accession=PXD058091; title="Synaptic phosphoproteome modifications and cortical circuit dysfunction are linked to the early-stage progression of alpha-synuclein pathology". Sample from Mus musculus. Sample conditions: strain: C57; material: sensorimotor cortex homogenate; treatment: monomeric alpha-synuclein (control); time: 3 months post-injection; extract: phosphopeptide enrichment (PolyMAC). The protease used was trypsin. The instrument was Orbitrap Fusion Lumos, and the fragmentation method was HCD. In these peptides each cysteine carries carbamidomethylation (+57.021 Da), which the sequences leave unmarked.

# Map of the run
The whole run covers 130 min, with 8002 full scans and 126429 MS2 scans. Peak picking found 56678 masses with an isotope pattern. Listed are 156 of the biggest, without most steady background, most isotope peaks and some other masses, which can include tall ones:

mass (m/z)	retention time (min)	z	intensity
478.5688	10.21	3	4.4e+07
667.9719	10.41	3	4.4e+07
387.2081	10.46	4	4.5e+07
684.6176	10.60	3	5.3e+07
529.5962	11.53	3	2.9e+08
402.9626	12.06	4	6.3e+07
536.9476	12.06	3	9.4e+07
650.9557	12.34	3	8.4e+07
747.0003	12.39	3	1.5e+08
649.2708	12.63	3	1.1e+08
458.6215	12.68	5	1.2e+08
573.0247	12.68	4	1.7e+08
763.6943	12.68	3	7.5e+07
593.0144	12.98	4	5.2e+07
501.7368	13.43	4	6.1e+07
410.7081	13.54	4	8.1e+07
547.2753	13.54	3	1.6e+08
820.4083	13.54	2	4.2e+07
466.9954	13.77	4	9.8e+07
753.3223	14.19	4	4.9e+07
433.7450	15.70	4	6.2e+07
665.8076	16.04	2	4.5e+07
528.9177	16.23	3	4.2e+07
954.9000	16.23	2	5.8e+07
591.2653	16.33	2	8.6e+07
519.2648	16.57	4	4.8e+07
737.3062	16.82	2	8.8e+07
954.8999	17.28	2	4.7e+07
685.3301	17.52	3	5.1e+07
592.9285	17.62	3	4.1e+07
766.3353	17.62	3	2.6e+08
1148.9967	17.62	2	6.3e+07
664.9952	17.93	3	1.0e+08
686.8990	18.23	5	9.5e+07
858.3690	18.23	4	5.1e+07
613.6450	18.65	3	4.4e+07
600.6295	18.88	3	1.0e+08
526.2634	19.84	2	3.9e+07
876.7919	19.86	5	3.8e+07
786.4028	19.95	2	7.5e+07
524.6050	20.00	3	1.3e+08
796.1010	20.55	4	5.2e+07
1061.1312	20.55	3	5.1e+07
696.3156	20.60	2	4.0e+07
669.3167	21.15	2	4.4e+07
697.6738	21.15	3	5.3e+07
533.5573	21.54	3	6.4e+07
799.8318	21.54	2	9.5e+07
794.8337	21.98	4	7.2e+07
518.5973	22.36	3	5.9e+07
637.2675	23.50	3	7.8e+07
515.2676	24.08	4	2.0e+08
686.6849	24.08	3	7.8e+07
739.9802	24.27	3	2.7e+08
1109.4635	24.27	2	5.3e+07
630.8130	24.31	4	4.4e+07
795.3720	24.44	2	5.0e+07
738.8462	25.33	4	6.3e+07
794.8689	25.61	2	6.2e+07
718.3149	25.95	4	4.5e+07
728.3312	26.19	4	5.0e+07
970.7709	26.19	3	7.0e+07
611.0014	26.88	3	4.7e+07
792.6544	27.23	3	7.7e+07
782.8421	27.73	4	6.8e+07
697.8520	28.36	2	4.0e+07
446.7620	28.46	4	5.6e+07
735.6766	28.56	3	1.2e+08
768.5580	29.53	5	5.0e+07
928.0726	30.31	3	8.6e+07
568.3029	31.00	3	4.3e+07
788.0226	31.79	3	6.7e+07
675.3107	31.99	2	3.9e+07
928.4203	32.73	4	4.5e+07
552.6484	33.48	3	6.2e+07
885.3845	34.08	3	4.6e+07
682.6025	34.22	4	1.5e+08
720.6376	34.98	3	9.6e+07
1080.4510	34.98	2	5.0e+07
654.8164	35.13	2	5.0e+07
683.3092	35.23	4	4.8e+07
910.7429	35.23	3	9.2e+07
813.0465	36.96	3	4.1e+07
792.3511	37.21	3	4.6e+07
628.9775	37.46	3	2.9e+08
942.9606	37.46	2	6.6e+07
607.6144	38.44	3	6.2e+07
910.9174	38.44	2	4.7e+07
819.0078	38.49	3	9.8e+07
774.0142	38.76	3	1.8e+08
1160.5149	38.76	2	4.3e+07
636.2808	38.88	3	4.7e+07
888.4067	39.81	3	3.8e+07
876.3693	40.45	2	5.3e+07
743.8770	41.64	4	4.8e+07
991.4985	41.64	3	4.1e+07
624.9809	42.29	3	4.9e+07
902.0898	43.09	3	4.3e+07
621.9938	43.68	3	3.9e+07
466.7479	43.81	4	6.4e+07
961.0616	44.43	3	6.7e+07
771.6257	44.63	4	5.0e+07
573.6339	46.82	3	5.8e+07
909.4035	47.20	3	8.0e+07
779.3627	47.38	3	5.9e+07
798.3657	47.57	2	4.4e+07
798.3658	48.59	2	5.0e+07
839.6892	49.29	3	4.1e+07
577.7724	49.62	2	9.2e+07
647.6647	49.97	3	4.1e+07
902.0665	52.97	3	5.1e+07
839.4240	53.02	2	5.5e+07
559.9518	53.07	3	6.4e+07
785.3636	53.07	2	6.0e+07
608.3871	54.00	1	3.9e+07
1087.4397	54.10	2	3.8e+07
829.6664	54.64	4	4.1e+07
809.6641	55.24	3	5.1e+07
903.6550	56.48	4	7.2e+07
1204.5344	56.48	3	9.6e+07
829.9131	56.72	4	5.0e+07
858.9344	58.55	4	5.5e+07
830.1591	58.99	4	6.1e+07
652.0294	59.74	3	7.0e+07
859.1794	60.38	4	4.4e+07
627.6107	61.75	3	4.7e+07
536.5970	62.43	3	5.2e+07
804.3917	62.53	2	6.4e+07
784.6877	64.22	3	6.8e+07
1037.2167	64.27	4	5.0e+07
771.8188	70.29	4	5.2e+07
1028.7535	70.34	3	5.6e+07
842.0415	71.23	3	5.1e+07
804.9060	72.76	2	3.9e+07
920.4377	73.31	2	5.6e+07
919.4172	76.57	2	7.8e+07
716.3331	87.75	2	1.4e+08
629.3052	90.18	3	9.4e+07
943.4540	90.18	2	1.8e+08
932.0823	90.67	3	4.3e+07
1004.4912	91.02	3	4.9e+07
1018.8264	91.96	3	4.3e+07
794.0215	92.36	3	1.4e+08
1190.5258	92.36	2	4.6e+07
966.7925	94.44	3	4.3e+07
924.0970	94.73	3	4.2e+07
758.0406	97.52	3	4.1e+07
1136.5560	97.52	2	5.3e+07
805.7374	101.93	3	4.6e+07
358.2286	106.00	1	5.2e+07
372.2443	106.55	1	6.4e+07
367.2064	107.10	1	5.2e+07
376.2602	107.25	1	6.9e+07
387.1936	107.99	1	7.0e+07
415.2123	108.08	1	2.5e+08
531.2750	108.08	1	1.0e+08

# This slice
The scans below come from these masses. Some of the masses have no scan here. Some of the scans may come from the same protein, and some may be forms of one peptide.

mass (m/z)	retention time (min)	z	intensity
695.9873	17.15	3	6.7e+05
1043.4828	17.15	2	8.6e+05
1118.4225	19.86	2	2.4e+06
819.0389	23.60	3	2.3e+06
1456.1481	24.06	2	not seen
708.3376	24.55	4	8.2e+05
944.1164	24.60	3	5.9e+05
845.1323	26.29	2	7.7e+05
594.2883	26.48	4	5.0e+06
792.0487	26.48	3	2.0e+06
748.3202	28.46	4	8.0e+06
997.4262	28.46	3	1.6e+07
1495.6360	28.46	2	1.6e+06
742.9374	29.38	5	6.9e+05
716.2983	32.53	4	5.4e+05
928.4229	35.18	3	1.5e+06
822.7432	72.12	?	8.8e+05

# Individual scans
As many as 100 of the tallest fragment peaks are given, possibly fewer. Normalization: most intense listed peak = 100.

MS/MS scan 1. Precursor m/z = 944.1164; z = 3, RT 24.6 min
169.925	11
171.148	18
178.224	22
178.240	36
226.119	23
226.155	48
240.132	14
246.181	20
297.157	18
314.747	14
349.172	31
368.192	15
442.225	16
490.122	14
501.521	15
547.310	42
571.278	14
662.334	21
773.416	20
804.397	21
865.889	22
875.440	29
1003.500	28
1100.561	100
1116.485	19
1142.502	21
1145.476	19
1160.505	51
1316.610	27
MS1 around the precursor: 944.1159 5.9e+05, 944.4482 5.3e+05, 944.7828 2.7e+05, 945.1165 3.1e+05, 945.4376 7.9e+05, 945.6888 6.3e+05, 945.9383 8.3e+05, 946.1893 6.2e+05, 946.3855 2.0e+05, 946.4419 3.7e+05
Labelled peaks: y2 = 246.181, y5 = 547.310, y6 = 662.334, y8 = 804.397, y9 = 875.440, y10 = 1003.500, y11 = 1100.561, y13 = 1316.610, b12 = 1160.505, b17++ = 865.889, b23++ = 1142.502, b4-H2O = 368.192, internal-PQ = 226.119, internal-PK = 226.155, internal-PQA = 297.157, internal-PKES = 442.225
Rank 1: KAEGAGTEEEGTPKESEPQAAADATEVK, fairly confident, 90%

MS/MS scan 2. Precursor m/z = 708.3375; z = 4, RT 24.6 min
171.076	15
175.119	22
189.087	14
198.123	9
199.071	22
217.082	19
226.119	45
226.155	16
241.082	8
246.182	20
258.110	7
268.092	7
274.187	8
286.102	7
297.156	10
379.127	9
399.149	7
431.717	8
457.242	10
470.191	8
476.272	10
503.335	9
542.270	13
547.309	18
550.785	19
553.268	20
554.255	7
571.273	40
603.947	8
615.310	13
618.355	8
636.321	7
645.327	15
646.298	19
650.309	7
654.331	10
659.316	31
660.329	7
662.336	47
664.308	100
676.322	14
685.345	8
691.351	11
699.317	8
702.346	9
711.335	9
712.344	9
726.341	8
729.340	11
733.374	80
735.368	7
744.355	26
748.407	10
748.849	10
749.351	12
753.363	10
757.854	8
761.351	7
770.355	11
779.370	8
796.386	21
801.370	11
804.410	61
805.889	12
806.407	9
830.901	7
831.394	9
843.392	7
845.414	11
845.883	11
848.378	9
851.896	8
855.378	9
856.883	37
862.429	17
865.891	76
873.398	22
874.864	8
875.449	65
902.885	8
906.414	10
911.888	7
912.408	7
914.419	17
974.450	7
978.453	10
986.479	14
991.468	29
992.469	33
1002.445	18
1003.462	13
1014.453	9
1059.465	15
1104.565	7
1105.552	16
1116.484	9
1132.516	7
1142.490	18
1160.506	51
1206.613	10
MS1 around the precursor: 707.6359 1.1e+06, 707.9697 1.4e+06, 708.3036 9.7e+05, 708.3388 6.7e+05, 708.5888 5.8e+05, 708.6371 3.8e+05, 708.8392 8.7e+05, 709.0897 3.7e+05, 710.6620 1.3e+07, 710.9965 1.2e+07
The same neutral mass as scan 1, in a different charge state and at about the same time. Shared peaks include scan 1's b12, b17++, y2, y5, y6, y8 and y9.
Labelled peaks: y2 = 246.182, y4 = 476.272, y5 = 547.309, y6 = 662.336, y7 = 733.374, y8 = 804.410, y9 = 875.449, y11++ = 550.785, b5 = 457.242, b7 = 615.310, b8 = 744.355, b9 = 873.398, b10 = 1002.445, b11 = 1059.465, b12 = 1160.506, b15++ = 757.854, b16++ = 801.370, b17++ = 865.891, b18++ = 914.419, b19++ = 978.453, y10-NH3 = 986.479, y11-NH3++ = 542.270, y13-NH3++ = 650.309, b8-H2O = 726.341, b12-H2O = 1142.490, b15-H2O++ = 748.849, b17-H2O++ = 856.883, a10 = 974.450, a12 = 1132.516, internal-ES-CO = 189.087, internal-PQ-CO = 198.123, internal-ES-H2O = 199.071, internal-ES = 217.082, internal-PQ = 226.119, internal-PK = 226.155, internal-AEG = 258.110, internal-PQA = 297.156, internal-PQAAAD = 554.255, internal-PKESE = 571.273, b15-H2O++ iso1 = 749.351
Rank 1: KAEGAGTEEEGTPKESEPQAAADATEVK, confident, 99%

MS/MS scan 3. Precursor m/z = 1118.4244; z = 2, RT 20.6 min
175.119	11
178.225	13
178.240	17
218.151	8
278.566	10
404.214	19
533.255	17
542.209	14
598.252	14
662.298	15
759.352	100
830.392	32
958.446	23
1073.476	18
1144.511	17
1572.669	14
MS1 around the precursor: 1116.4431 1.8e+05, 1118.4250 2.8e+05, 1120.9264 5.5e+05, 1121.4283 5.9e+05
Labelled peaks: y2 = 218.151, y4 = 404.214, y5 = 533.255, y6 = 662.298, y7 = 759.352, y8 = 830.392, y10 = 958.446, y11 = 1073.476, y12 = 1144.511, b7-H3PO4 = 598.252, internal-PEEGE = 542.209
Rank 1: AGEAS[+79.9663]AES[+79.9663]TGAADGAAPEEGEAK, tentative, 45% or AGEAS[+79.9663]AEST[+79.9663]GAADGAAPEEGEAK, doubtful, 35% or AGEASAES[+79.9663]T[+79.9663]GAADGAAPEEGEAK, doubtful, 10%
The fragments leave the site open.

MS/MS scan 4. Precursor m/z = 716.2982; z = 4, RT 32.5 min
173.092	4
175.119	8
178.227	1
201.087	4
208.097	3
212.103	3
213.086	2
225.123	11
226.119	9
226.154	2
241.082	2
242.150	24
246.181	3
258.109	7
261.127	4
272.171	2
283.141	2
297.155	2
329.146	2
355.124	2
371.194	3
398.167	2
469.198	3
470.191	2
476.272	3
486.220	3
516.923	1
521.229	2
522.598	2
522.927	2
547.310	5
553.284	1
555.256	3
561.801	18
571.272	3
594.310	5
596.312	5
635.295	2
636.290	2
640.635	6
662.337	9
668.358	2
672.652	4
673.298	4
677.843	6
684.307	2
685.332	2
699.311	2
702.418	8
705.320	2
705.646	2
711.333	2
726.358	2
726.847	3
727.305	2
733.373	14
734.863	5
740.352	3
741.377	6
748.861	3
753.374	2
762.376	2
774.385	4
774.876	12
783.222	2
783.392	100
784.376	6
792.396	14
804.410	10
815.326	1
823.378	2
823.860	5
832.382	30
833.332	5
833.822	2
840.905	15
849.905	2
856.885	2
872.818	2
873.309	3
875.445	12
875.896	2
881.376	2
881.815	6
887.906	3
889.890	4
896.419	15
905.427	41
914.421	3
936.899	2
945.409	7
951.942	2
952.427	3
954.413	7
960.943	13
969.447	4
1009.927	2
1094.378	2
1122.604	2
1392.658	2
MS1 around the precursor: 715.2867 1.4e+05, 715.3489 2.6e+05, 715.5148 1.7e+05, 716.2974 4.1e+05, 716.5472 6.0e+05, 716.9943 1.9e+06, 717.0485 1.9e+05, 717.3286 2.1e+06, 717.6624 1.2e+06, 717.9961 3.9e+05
Relative to scan 1, the neutral mass is about 31.84 Da heavier. The peaks in common include scan 1's y2, y5, y6, y8 and y9. Moved by the same mass, divided by the ion's charge: scan 1's b17++ to 881.815 (b16++ here).
Labelled peaks: y2 = 246.181, y4 = 476.272, y5 = 547.310, y6 = 662.337, y7 = 733.373, y8 = 804.410, y9 = 875.445, y16++ = 875.896, b2 = 201.087, b3 = 258.109, b4 = 329.146, b16++ = 881.815, b11-H2O = 1094.378, a2 = 173.092
Rank 1: AEGAGTEEEGT[+79.9663]PKES[+79.9663]EPQAAADATEVK, tentative, 60% or AEGAGT[+79.9663]EEEGTPKES[+79.9663]EPQAAADATEVK, doubtful, 20% or AEGAGT[+79.9663]EEEGT[+79.9663]PKESEPQAAADATEVK, doubtful, 10%
The fragments leave the site open.

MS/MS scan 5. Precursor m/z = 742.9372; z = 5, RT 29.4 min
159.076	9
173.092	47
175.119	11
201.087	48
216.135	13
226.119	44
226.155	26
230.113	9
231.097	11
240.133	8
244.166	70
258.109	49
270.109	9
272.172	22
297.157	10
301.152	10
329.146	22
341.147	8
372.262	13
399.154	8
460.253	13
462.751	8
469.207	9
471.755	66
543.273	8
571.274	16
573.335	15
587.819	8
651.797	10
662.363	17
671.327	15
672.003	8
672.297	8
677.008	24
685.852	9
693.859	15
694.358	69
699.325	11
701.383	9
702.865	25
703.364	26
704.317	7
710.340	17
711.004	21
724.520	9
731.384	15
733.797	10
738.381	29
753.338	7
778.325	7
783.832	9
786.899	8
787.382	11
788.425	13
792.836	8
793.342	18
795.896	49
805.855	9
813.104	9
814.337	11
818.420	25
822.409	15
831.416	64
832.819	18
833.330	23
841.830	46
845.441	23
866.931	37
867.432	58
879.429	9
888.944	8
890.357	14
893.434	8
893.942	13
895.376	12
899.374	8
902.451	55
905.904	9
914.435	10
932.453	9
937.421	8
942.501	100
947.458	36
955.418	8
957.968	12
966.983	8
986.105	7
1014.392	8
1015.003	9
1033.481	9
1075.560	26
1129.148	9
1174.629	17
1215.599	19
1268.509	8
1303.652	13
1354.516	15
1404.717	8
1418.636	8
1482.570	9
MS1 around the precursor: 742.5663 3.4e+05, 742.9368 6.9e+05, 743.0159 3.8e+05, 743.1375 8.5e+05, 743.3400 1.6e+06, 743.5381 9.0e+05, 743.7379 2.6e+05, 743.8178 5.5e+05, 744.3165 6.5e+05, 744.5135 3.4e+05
Labelled peaks: y2 = 244.166, y3 = 372.262, y6 = 731.384, y7 = 818.420, y8 = 947.458, y9 = 1075.560, y10 = 1174.629, y10++ = 587.819, y12 = 1404.717, y12++ = 702.865, y13++ = 738.381, y14++ = 795.896, y15++ = 831.416, y16++ = 866.931, y17++ = 902.451, y19++ = 1015.003, y19+++ = 677.008, b2 = 201.087, b3 = 258.109, b4 = 329.146, b14++ = 733.797, b16++ = 841.830, b17++ = 890.357, y2-H2O = 226.155, y12-H2O++ = 693.859, y12-NH3++ = 694.358, y14-H2O++ = 786.899, y14-NH3++ = 787.382, y15-H2O++ = 822.409, y17-H2O++ = 893.434, y17-NH3++ = 893.942, y18-NH3++ = 957.968, b6-H2O = 469.207, b11-H3PO4 = 1014.392, b16-H3PO4++ = 792.836, b16-H2O++ = 832.819, a2 = 173.092, a3 = 230.113, a4 = 301.152, internal-GT = 159.076, internal-PQ = 226.119, internal-TE = 231.097, internal-PQA = 297.157, internal-PKESE = 571.274, y12++ iso1 = 703.364, y16++ iso1 = 867.432
Rank 1: AEGAGTEEEGT[+79.9663]PKESEPQAAADATEVKESTEEKPK, leaning, 65% or AEGAGT[+79.9663]EEEGTPKESEPQAAADATEVKESTEEKPK, doubtful, 20% or AEGAGTEEEGTPKES[+79.9663]EPQAAADATEVKESTEEKPK, doubtful, 10%
The fragments leave the site open.

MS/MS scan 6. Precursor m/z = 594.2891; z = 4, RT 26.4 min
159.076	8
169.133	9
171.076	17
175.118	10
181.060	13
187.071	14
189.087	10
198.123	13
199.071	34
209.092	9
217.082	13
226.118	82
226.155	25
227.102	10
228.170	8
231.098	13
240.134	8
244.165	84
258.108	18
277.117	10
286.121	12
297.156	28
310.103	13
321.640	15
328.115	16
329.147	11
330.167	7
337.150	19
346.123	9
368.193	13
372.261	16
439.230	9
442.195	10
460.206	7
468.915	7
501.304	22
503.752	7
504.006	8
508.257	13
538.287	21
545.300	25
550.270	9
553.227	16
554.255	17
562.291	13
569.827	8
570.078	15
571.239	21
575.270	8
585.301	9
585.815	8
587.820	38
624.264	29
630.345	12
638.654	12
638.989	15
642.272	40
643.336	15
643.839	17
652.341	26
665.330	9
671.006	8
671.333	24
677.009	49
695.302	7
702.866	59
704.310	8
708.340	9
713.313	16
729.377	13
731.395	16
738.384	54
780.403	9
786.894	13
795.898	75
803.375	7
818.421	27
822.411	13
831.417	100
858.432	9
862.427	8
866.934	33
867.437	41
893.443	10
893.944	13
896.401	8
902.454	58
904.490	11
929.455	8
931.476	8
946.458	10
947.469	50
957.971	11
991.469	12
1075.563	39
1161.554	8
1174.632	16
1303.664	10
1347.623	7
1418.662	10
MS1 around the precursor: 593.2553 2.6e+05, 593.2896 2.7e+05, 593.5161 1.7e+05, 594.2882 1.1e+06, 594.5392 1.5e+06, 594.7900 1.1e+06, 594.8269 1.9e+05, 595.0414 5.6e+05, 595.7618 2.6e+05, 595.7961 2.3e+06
Labelled peaks: y2 = 244.165, y3 = 372.261, y4 = 501.304, y5 = 630.345, y6 = 731.395, y7 = 818.421, y8 = 947.469, y9 = 1075.563, y9++ = 538.287, y10 = 1174.632, y10++ = 587.820, y11 = 1303.664, y11++ = 652.341, y12++ = 702.866, y12+++ = 468.915, y13++ = 738.384, y14++ = 795.898, y15++ = 831.417, y16++ = 866.934, y17++ = 902.454, y19+++ = 677.009, b2 = 217.082, b3 = 346.123, b5 = 571.239, b6 = 642.272, b7 = 713.313, y2-H2O = 226.155, y8-H2O = 929.455, y11-H2O++ = 643.336, y13-H2O++ = 729.377, y14-H2O++ = 786.894, y15-H2O++ = 822.411, y17-H2O++ = 893.443, y17-NH3++ = 893.944, y18-NH3++ = 957.971, b2-H2O = 199.071, b3-H2O = 328.115, b5-H2O = 553.227, b6-H2O = 624.264, b7-H2O = 695.302, a2 = 189.087, internal-AD-CO = 159.076, internal-AD = 187.071, internal-PQ-CO = 198.123, internal-EP-H2O = 209.092, internal-PQ = 226.118, internal-EP = 227.102, internal-VK = 228.170, internal-TE = 231.098, internal-AAD = 258.108, internal-PQA = 297.156, internal-AAAD = 329.147, internal-TEV = 330.167, internal-PQAA = 368.193, internal-PQAAA = 439.230, internal-SEPQ = 442.195, internal-PQAAAD = 554.255, y11-H2O++ iso1 = 643.839, y16++ iso1 = 867.437
Rank 1: ESEPQAAADATEVKESTEEKPK, confident, 99%

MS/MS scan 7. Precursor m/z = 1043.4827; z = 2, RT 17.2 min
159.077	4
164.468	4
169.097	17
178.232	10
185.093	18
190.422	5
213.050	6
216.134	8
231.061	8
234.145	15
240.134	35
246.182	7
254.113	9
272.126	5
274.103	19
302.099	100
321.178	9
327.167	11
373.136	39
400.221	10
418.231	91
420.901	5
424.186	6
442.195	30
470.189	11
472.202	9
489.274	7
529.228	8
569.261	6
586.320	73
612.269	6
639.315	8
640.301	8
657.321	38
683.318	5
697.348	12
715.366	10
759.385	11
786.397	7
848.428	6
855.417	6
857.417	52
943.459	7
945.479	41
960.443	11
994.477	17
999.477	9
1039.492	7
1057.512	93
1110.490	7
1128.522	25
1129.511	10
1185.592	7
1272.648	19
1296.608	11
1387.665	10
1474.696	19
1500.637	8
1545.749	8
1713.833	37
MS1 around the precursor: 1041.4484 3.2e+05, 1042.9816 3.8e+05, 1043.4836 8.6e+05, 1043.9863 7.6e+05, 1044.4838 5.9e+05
Labelled peaks: y2 = 234.145, y3 = 321.178, y4 = 418.231, y5 = 489.274, y6 = 586.320, y7 = 715.366, y8 = 786.397, y11 = 1057.512, y12 = 1185.592, y13 = 1272.648, y14 = 1387.665, y15 = 1474.696, y16 = 1545.749, y18 = 1713.833, y18++ = 857.417, b2 = 231.061, b3 = 302.099, b4 = 373.136, b5 = 470.189, b7 = 612.269, b16 = 1500.637, y2-H2O = 216.134, y4-H2O = 400.221, y7-H2O = 697.348, y9-H2O = 855.417, y11-H2O = 1039.492, y18-H2O++ = 848.428, b2-H2O = 213.050, a3 = 274.103, a5 = 442.195, internal-AS = 159.077, internal-AP = 169.097, internal-PS = 185.093, internal-AAP = 240.134, internal-PSS-H2O = 254.113, internal-PSS = 272.126, internal-PAAS = 327.167, internal-PSSAE = 472.202, internal-PAASDS = 529.228, internal-PSSAEP = 569.261
Rank 1: [+27.9949]-SDAAPAASDSKPSSAEPAPSSK, fairly confident, 90%

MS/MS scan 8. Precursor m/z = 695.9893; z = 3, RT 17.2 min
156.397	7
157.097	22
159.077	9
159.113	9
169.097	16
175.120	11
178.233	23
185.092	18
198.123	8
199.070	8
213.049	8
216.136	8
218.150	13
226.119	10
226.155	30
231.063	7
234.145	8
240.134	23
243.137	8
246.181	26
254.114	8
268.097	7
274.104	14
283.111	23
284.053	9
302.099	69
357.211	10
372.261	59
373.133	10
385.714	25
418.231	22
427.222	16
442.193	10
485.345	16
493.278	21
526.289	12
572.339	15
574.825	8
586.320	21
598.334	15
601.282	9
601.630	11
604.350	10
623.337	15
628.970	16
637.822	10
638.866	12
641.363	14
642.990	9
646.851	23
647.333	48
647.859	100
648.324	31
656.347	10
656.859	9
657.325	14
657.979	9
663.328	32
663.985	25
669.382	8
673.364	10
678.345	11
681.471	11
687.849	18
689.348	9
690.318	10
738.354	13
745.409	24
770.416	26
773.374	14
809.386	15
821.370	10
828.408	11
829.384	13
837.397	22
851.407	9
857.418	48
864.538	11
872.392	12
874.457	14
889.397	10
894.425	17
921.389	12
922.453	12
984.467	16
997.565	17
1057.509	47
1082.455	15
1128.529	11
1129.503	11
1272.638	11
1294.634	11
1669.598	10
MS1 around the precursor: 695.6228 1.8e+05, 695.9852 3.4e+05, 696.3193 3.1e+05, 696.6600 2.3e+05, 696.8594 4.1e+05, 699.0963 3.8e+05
Labelled peaks: y2 = 234.145, y4 = 418.231, y6 = 586.320, y11 = 1057.509, y13 = 1272.638, y16++ = 773.374, y18++ = 857.418, b2 = 231.063, b3 = 302.099, b4 = 373.133, y2-H2O = 216.136, b2-H2O = 213.049, a3 = 274.104, parent-NH3+++ = 690.318
Rank 1: [+27.9949]-SDAAPAASDSKPSSAEPAPSSK, doubtful, 35% or none of these, leaning, 65%

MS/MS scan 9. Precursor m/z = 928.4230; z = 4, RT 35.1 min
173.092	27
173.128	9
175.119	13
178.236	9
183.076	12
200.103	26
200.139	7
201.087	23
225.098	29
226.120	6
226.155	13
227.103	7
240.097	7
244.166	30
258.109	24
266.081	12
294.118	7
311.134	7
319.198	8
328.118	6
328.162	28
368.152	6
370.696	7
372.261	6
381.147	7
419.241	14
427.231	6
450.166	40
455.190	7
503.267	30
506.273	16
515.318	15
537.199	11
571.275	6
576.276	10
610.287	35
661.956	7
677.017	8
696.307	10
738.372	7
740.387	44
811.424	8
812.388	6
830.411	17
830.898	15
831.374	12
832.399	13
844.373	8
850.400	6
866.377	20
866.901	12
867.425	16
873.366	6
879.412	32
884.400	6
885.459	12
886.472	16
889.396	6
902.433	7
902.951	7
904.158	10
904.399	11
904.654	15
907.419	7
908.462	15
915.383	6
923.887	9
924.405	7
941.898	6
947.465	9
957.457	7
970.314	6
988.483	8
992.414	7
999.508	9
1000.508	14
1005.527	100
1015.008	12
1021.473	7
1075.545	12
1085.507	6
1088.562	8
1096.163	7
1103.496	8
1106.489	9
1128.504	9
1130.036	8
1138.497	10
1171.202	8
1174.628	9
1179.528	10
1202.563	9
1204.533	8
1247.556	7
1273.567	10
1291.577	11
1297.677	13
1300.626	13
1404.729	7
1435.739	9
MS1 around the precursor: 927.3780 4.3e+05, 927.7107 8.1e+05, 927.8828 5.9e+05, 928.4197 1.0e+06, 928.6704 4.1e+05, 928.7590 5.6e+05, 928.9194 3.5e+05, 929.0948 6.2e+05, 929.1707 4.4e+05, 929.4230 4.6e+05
Compared with scan 6, the neutral mass is about 1336.54 Da heavier. Recurring here: that scan's y2, y3, y8, y9, y10, y13++ and y19+++.
Labelled peaks: y2 = 244.166, y3 = 372.261, y8 = 947.465, y9 = 1075.545, y10 = 1174.628, y12 = 1404.729, y13++ = 738.372, y19++ = 1015.008, y19+++ = 677.017, b2 = 201.087, b3 = 258.109, y2-H2O = 226.155, y18-H2O++ = 957.457, b2-H2O = 183.076, b3-H2O = 240.097, b4-H2O = 311.134, b5-H2O = 368.152, a2 = 173.092
Rank 1: AEGAGTEEEGT[+79.9663]PKESEPQAAADATEVKESTEEKPK, tentative, 55% or AEGAGTEEEGTPKES[+79.9663]EPQAAADATEVKESTEEKPK, doubtful, 25% or AEGAGT[+79.9663]EEEGTPKESEPQAAADATEVKESTEEKPK, doubtful, 10%
The fragments leave the site open.

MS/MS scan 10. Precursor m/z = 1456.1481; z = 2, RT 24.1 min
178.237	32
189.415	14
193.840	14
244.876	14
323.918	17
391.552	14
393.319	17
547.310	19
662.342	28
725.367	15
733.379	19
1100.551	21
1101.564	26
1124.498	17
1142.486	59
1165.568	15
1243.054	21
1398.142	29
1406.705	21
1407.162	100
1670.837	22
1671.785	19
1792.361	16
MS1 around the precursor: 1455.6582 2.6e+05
Labelled peaks: y5 = 547.310, y6 = 662.342, y7 = 733.379, y16 = 1670.837
Rank 1: KAEGAGTEEEGT[+79.9663]PKESEPQAAADATEVK via the M+1 peak, tentative, 50% or KAEGAGT[+79.9663]EEEGTPKESEPQAAADATEVK via the M+1 peak, doubtful, 5% or none of these, tentative, 45%
The fragments leave the site open.

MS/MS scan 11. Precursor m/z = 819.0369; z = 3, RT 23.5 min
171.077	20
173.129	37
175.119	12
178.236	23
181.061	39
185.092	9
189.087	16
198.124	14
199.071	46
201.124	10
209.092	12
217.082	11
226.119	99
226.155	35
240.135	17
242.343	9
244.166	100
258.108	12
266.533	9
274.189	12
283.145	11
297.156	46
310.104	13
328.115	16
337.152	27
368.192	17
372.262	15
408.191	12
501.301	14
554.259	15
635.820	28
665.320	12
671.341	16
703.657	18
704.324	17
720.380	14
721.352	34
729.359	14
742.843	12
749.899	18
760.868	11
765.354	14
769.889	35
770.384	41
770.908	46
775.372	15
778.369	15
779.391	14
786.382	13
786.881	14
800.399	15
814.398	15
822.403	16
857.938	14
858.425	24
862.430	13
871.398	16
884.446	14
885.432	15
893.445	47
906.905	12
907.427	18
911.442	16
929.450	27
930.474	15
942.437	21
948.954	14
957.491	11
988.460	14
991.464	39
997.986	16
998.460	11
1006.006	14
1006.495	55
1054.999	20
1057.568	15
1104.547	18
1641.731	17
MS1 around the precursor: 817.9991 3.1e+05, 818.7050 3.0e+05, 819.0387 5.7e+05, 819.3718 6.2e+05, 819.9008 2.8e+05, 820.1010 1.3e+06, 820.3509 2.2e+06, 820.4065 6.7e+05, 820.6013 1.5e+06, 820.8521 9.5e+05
Labelled peaks: y2 = 244.166, y3 = 372.262, y4 = 501.301, y12++ = 742.843, y13++ = 778.369, y15++ = 871.398, y16++ = 906.905, y17++ = 942.437, y19++ = 1054.999, b2 = 217.082, y2-H2O = 226.155, y7-H3PO4 = 800.399, y8-H3PO4 = 929.450, y9-H3PO4 = 1057.568, y14-H3PO4++ = 786.881, y15-H3PO4++ = 822.403, y16-H3PO4++ = 857.938, y17-H3PO4++ = 893.445, y18-H3PO4++ = 957.491, y19-H3PO4++ = 1006.006, b2-H2O = 199.071, b3-H2O = 328.115, a2 = 189.087, internal-AAD = 258.108, internal-PQA = 297.156, internal-PQAA = 368.192, internal-PQAAAD = 554.259
Rank 1: ESEPQAAADATEVKES[+79.9663]TEEKPK via the M+1 peak, leaning, 65% or ESEPQAAADATEVKEST[+79.9663]EEKPK via the M+1 peak, doubtful, 35%
The fragments leave the site open.

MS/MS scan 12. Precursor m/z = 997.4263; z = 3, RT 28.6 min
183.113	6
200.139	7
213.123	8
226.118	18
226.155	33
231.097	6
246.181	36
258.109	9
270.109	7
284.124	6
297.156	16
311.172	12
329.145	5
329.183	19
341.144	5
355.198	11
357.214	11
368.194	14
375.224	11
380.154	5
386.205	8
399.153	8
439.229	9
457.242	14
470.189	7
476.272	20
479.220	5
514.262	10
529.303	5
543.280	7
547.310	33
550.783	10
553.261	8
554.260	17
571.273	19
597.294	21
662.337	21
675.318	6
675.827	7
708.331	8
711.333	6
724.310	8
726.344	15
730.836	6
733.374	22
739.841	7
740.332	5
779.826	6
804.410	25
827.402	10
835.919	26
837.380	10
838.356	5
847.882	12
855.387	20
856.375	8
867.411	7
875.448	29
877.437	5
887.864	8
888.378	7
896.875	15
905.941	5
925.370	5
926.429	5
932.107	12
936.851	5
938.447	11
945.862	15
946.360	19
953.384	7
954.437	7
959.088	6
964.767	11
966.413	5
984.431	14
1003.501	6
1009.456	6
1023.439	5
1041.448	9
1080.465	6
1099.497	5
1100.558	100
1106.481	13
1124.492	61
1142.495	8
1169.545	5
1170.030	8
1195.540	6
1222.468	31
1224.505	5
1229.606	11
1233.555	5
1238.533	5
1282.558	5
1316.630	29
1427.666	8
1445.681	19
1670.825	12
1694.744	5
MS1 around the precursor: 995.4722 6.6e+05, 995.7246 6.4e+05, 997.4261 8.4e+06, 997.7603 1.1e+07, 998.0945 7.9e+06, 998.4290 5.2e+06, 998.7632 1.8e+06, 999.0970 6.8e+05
Compared with scan 1, this peptide measures about 159.93 Da heavier. Shared peaks include scan 1's y2, y5, y6, y8, y9, y10, y11 and y13. Moved by the same mass, divided by the ion's charge: that scan's b17++ to 945.862, b23++ to 1222.468.
Labelled peaks: y2 = 246.181, y3 = 375.224, y4 = 476.272, y5 = 547.310, y6 = 662.337, y7 = 733.374, y8 = 804.410, y9 = 875.448, y10 = 1003.501, y11 = 1100.558, y11++ = 550.783, y12 = 1229.606, y13 = 1316.630, y14 = 1445.681, y16 = 1670.825, y16++ = 835.919, y17++ = 926.429, b2 = 200.139, b3 = 329.183, b4 = 386.205, b5 = 457.242, b6 = 514.262, b17++ = 945.862, b23++ = 1222.468, y3-H2O = 357.214, y5-H2O = 529.303, y14-H2O = 1427.666, y16-NH3++ = 827.402, y17-H3PO4++ = 877.437, y18-H3PO4++ = 905.941, y21-H3PO4++ = 1099.497, y25-H3PO4++ = 1282.558, b2-NH3 = 183.113, b3-H2O = 311.172, b4-H2O = 368.194, b5-H2O = 439.229, b7-H3PO4 = 597.294, b8-H3PO4 = 726.344, b9-H3PO4 = 855.387, b10-H3PO4 = 984.431, b11-H3PO4 = 1041.448, b14-H3PO4++ = 724.310, b17-H3PO4++ = 896.875, b17-H2O++ = 936.851, b21-H3PO4++ = 1080.465, parent-H3PO4+++ = 964.767, internal-PQ = 226.118, internal-PK = 226.155, internal-TE = 231.097, internal-AEG = 258.109, internal-PQA = 297.156, internal-AEGA = 329.145, internal-PKE = 355.198, internal-PQAAAD = 554.260, internal-PKESE = 571.273, b17++ iso1 = 946.360
Rank 1: KAEGAGT[+79.9663]EEEGT[+79.9663]PKESEPQAAADATEVK, confident, 99%

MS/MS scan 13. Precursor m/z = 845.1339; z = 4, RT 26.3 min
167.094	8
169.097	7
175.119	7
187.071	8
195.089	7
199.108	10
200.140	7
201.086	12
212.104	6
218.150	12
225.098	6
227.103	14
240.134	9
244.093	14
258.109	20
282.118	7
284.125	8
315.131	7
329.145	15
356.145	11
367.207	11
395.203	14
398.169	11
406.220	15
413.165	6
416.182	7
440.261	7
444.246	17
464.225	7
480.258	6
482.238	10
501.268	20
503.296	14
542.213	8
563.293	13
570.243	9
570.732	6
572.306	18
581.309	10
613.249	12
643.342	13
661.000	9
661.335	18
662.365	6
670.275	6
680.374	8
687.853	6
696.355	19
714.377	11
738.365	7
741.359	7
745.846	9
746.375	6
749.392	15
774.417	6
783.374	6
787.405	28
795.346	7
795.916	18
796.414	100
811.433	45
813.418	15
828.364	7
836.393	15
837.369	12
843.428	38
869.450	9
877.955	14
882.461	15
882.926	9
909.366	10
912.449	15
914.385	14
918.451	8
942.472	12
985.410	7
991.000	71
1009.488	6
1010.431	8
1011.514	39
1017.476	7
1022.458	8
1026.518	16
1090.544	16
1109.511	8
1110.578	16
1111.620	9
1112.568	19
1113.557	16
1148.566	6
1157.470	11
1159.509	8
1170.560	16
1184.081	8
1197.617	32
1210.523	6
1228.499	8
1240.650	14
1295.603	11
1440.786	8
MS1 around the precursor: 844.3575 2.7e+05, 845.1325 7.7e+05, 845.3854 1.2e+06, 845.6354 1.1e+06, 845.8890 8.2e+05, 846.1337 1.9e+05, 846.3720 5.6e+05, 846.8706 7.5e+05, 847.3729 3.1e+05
Labelled peaks: y2 = 218.150, y4 = 444.246, y5 = 501.268, y6 = 572.306, y7 = 643.342, y8 = 714.377, y9 = 811.433, y9++ = 406.220, y10 = 882.461, y11 = 1011.514, y12 = 1112.568, y13 = 1240.650, y18++ = 877.955, y19++ = 942.472, y20++ = 991.000, y20+++ = 661.000, y21++ = 1026.518, y23++ = 1090.544, b3 = 258.109, b4 = 329.145, b5 = 416.182, y2-H2O = 200.140, b5-H2O = 398.169, b11-H3PO4 = 914.385, b14-H3PO4 = 1157.470, b15-H3PO4 = 1228.499, internal-AAP = 240.134, internal-ADG = 244.093, internal-GPE = 284.125, internal-GAAD = 315.131, internal-PEE = 356.145, internal-PEEG = 413.165, internal-PEEGE = 542.213, internal-PEEGEA = 613.249, y20+++ iso1 = 661.335
Rank 1: AGEASAES[+79.9663]TGAADGAAPEEGEAKKTEAPAAAGPEAK, leaning, 65% or AGEASAEST[+79.9663]GAADGAAPEEGEAKKTEAPAAAGPEAK, doubtful, 25% or AGEAS[+79.9663]AESTGAADGAAPEEGEAKKTEAPAAAGPEAK, doubtful, 5%
The fragments leave the site open.

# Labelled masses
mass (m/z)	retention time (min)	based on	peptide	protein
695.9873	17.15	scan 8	[+27.9949]-SDAAPAASDSKPSSAEPAPSSK (only a guess)	Basp1, if the peptide is right
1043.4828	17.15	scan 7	[+27.9949]-SDAAPAASDSKPSSAEPAPSSK	Basp1
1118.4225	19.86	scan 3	AGEAS[+79.9663]AES[+79.9663]TGAADGAAPEEGEAK (site uncertain)	Basp1
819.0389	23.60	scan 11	ESEPQAAADATEVKES[+79.9663]TEEKPK via the M+1 peak (site uncertain)	Basp1
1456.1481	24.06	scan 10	KAEGAGTEEEGT[+79.9663]PKESEPQAAADATEVK via the M+1 peak (uncertain)	Basp1, if the peptide is right
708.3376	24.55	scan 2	KAEGAGTEEEGTPKESEPQAAADATEVK	Basp1
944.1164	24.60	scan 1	KAEGAGTEEEGTPKESEPQAAADATEVK	Basp1
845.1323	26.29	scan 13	AGEASAES[+79.9663]TGAADGAAPEEGEAKKTEAPAAAGPEAK (site uncertain)	Basp1
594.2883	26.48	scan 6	ESEPQAAADATEVKESTEEKPK	Basp1
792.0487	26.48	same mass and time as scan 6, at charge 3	ESEPQAAADATEVKESTEEKPK	Basp1
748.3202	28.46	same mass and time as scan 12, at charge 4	KAEGAGT[+79.9663]EEEGT[+79.9663]PKESEPQAAADATEVK	Basp1
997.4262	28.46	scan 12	KAEGAGT[+79.9663]EEEGT[+79.9663]PKESEPQAAADATEVK	Basp1
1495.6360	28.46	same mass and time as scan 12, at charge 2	KAEGAGT[+79.9663]EEEGT[+79.9663]PKESEPQAAADATEVK	Basp1
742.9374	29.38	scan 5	AEGAGTEEEGT[+79.9663]PKESEPQAAADATEVKESTEEKPK (site uncertain)	Basp1
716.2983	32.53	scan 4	AEGAGTEEEGT[+79.9663]PKES[+79.9663]EPQAAADATEVK (site uncertain)	Basp1
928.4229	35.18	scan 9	AEGAGTEEEGT[+79.9663]PKESEPQAAADATEVKESTEEKPK (site uncertain)	Basp1
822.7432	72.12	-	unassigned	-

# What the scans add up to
- Scans 1, 2, 3, 4, 5, 6, 7, 9, 11, 12 and 13: 7 peptides of Brain acid soluble protein 1 (Basp1, Q91XV3). These scans cover residues 25-60 and 124-181 of its 226 residues. Scans 8 and 10 may belong here too.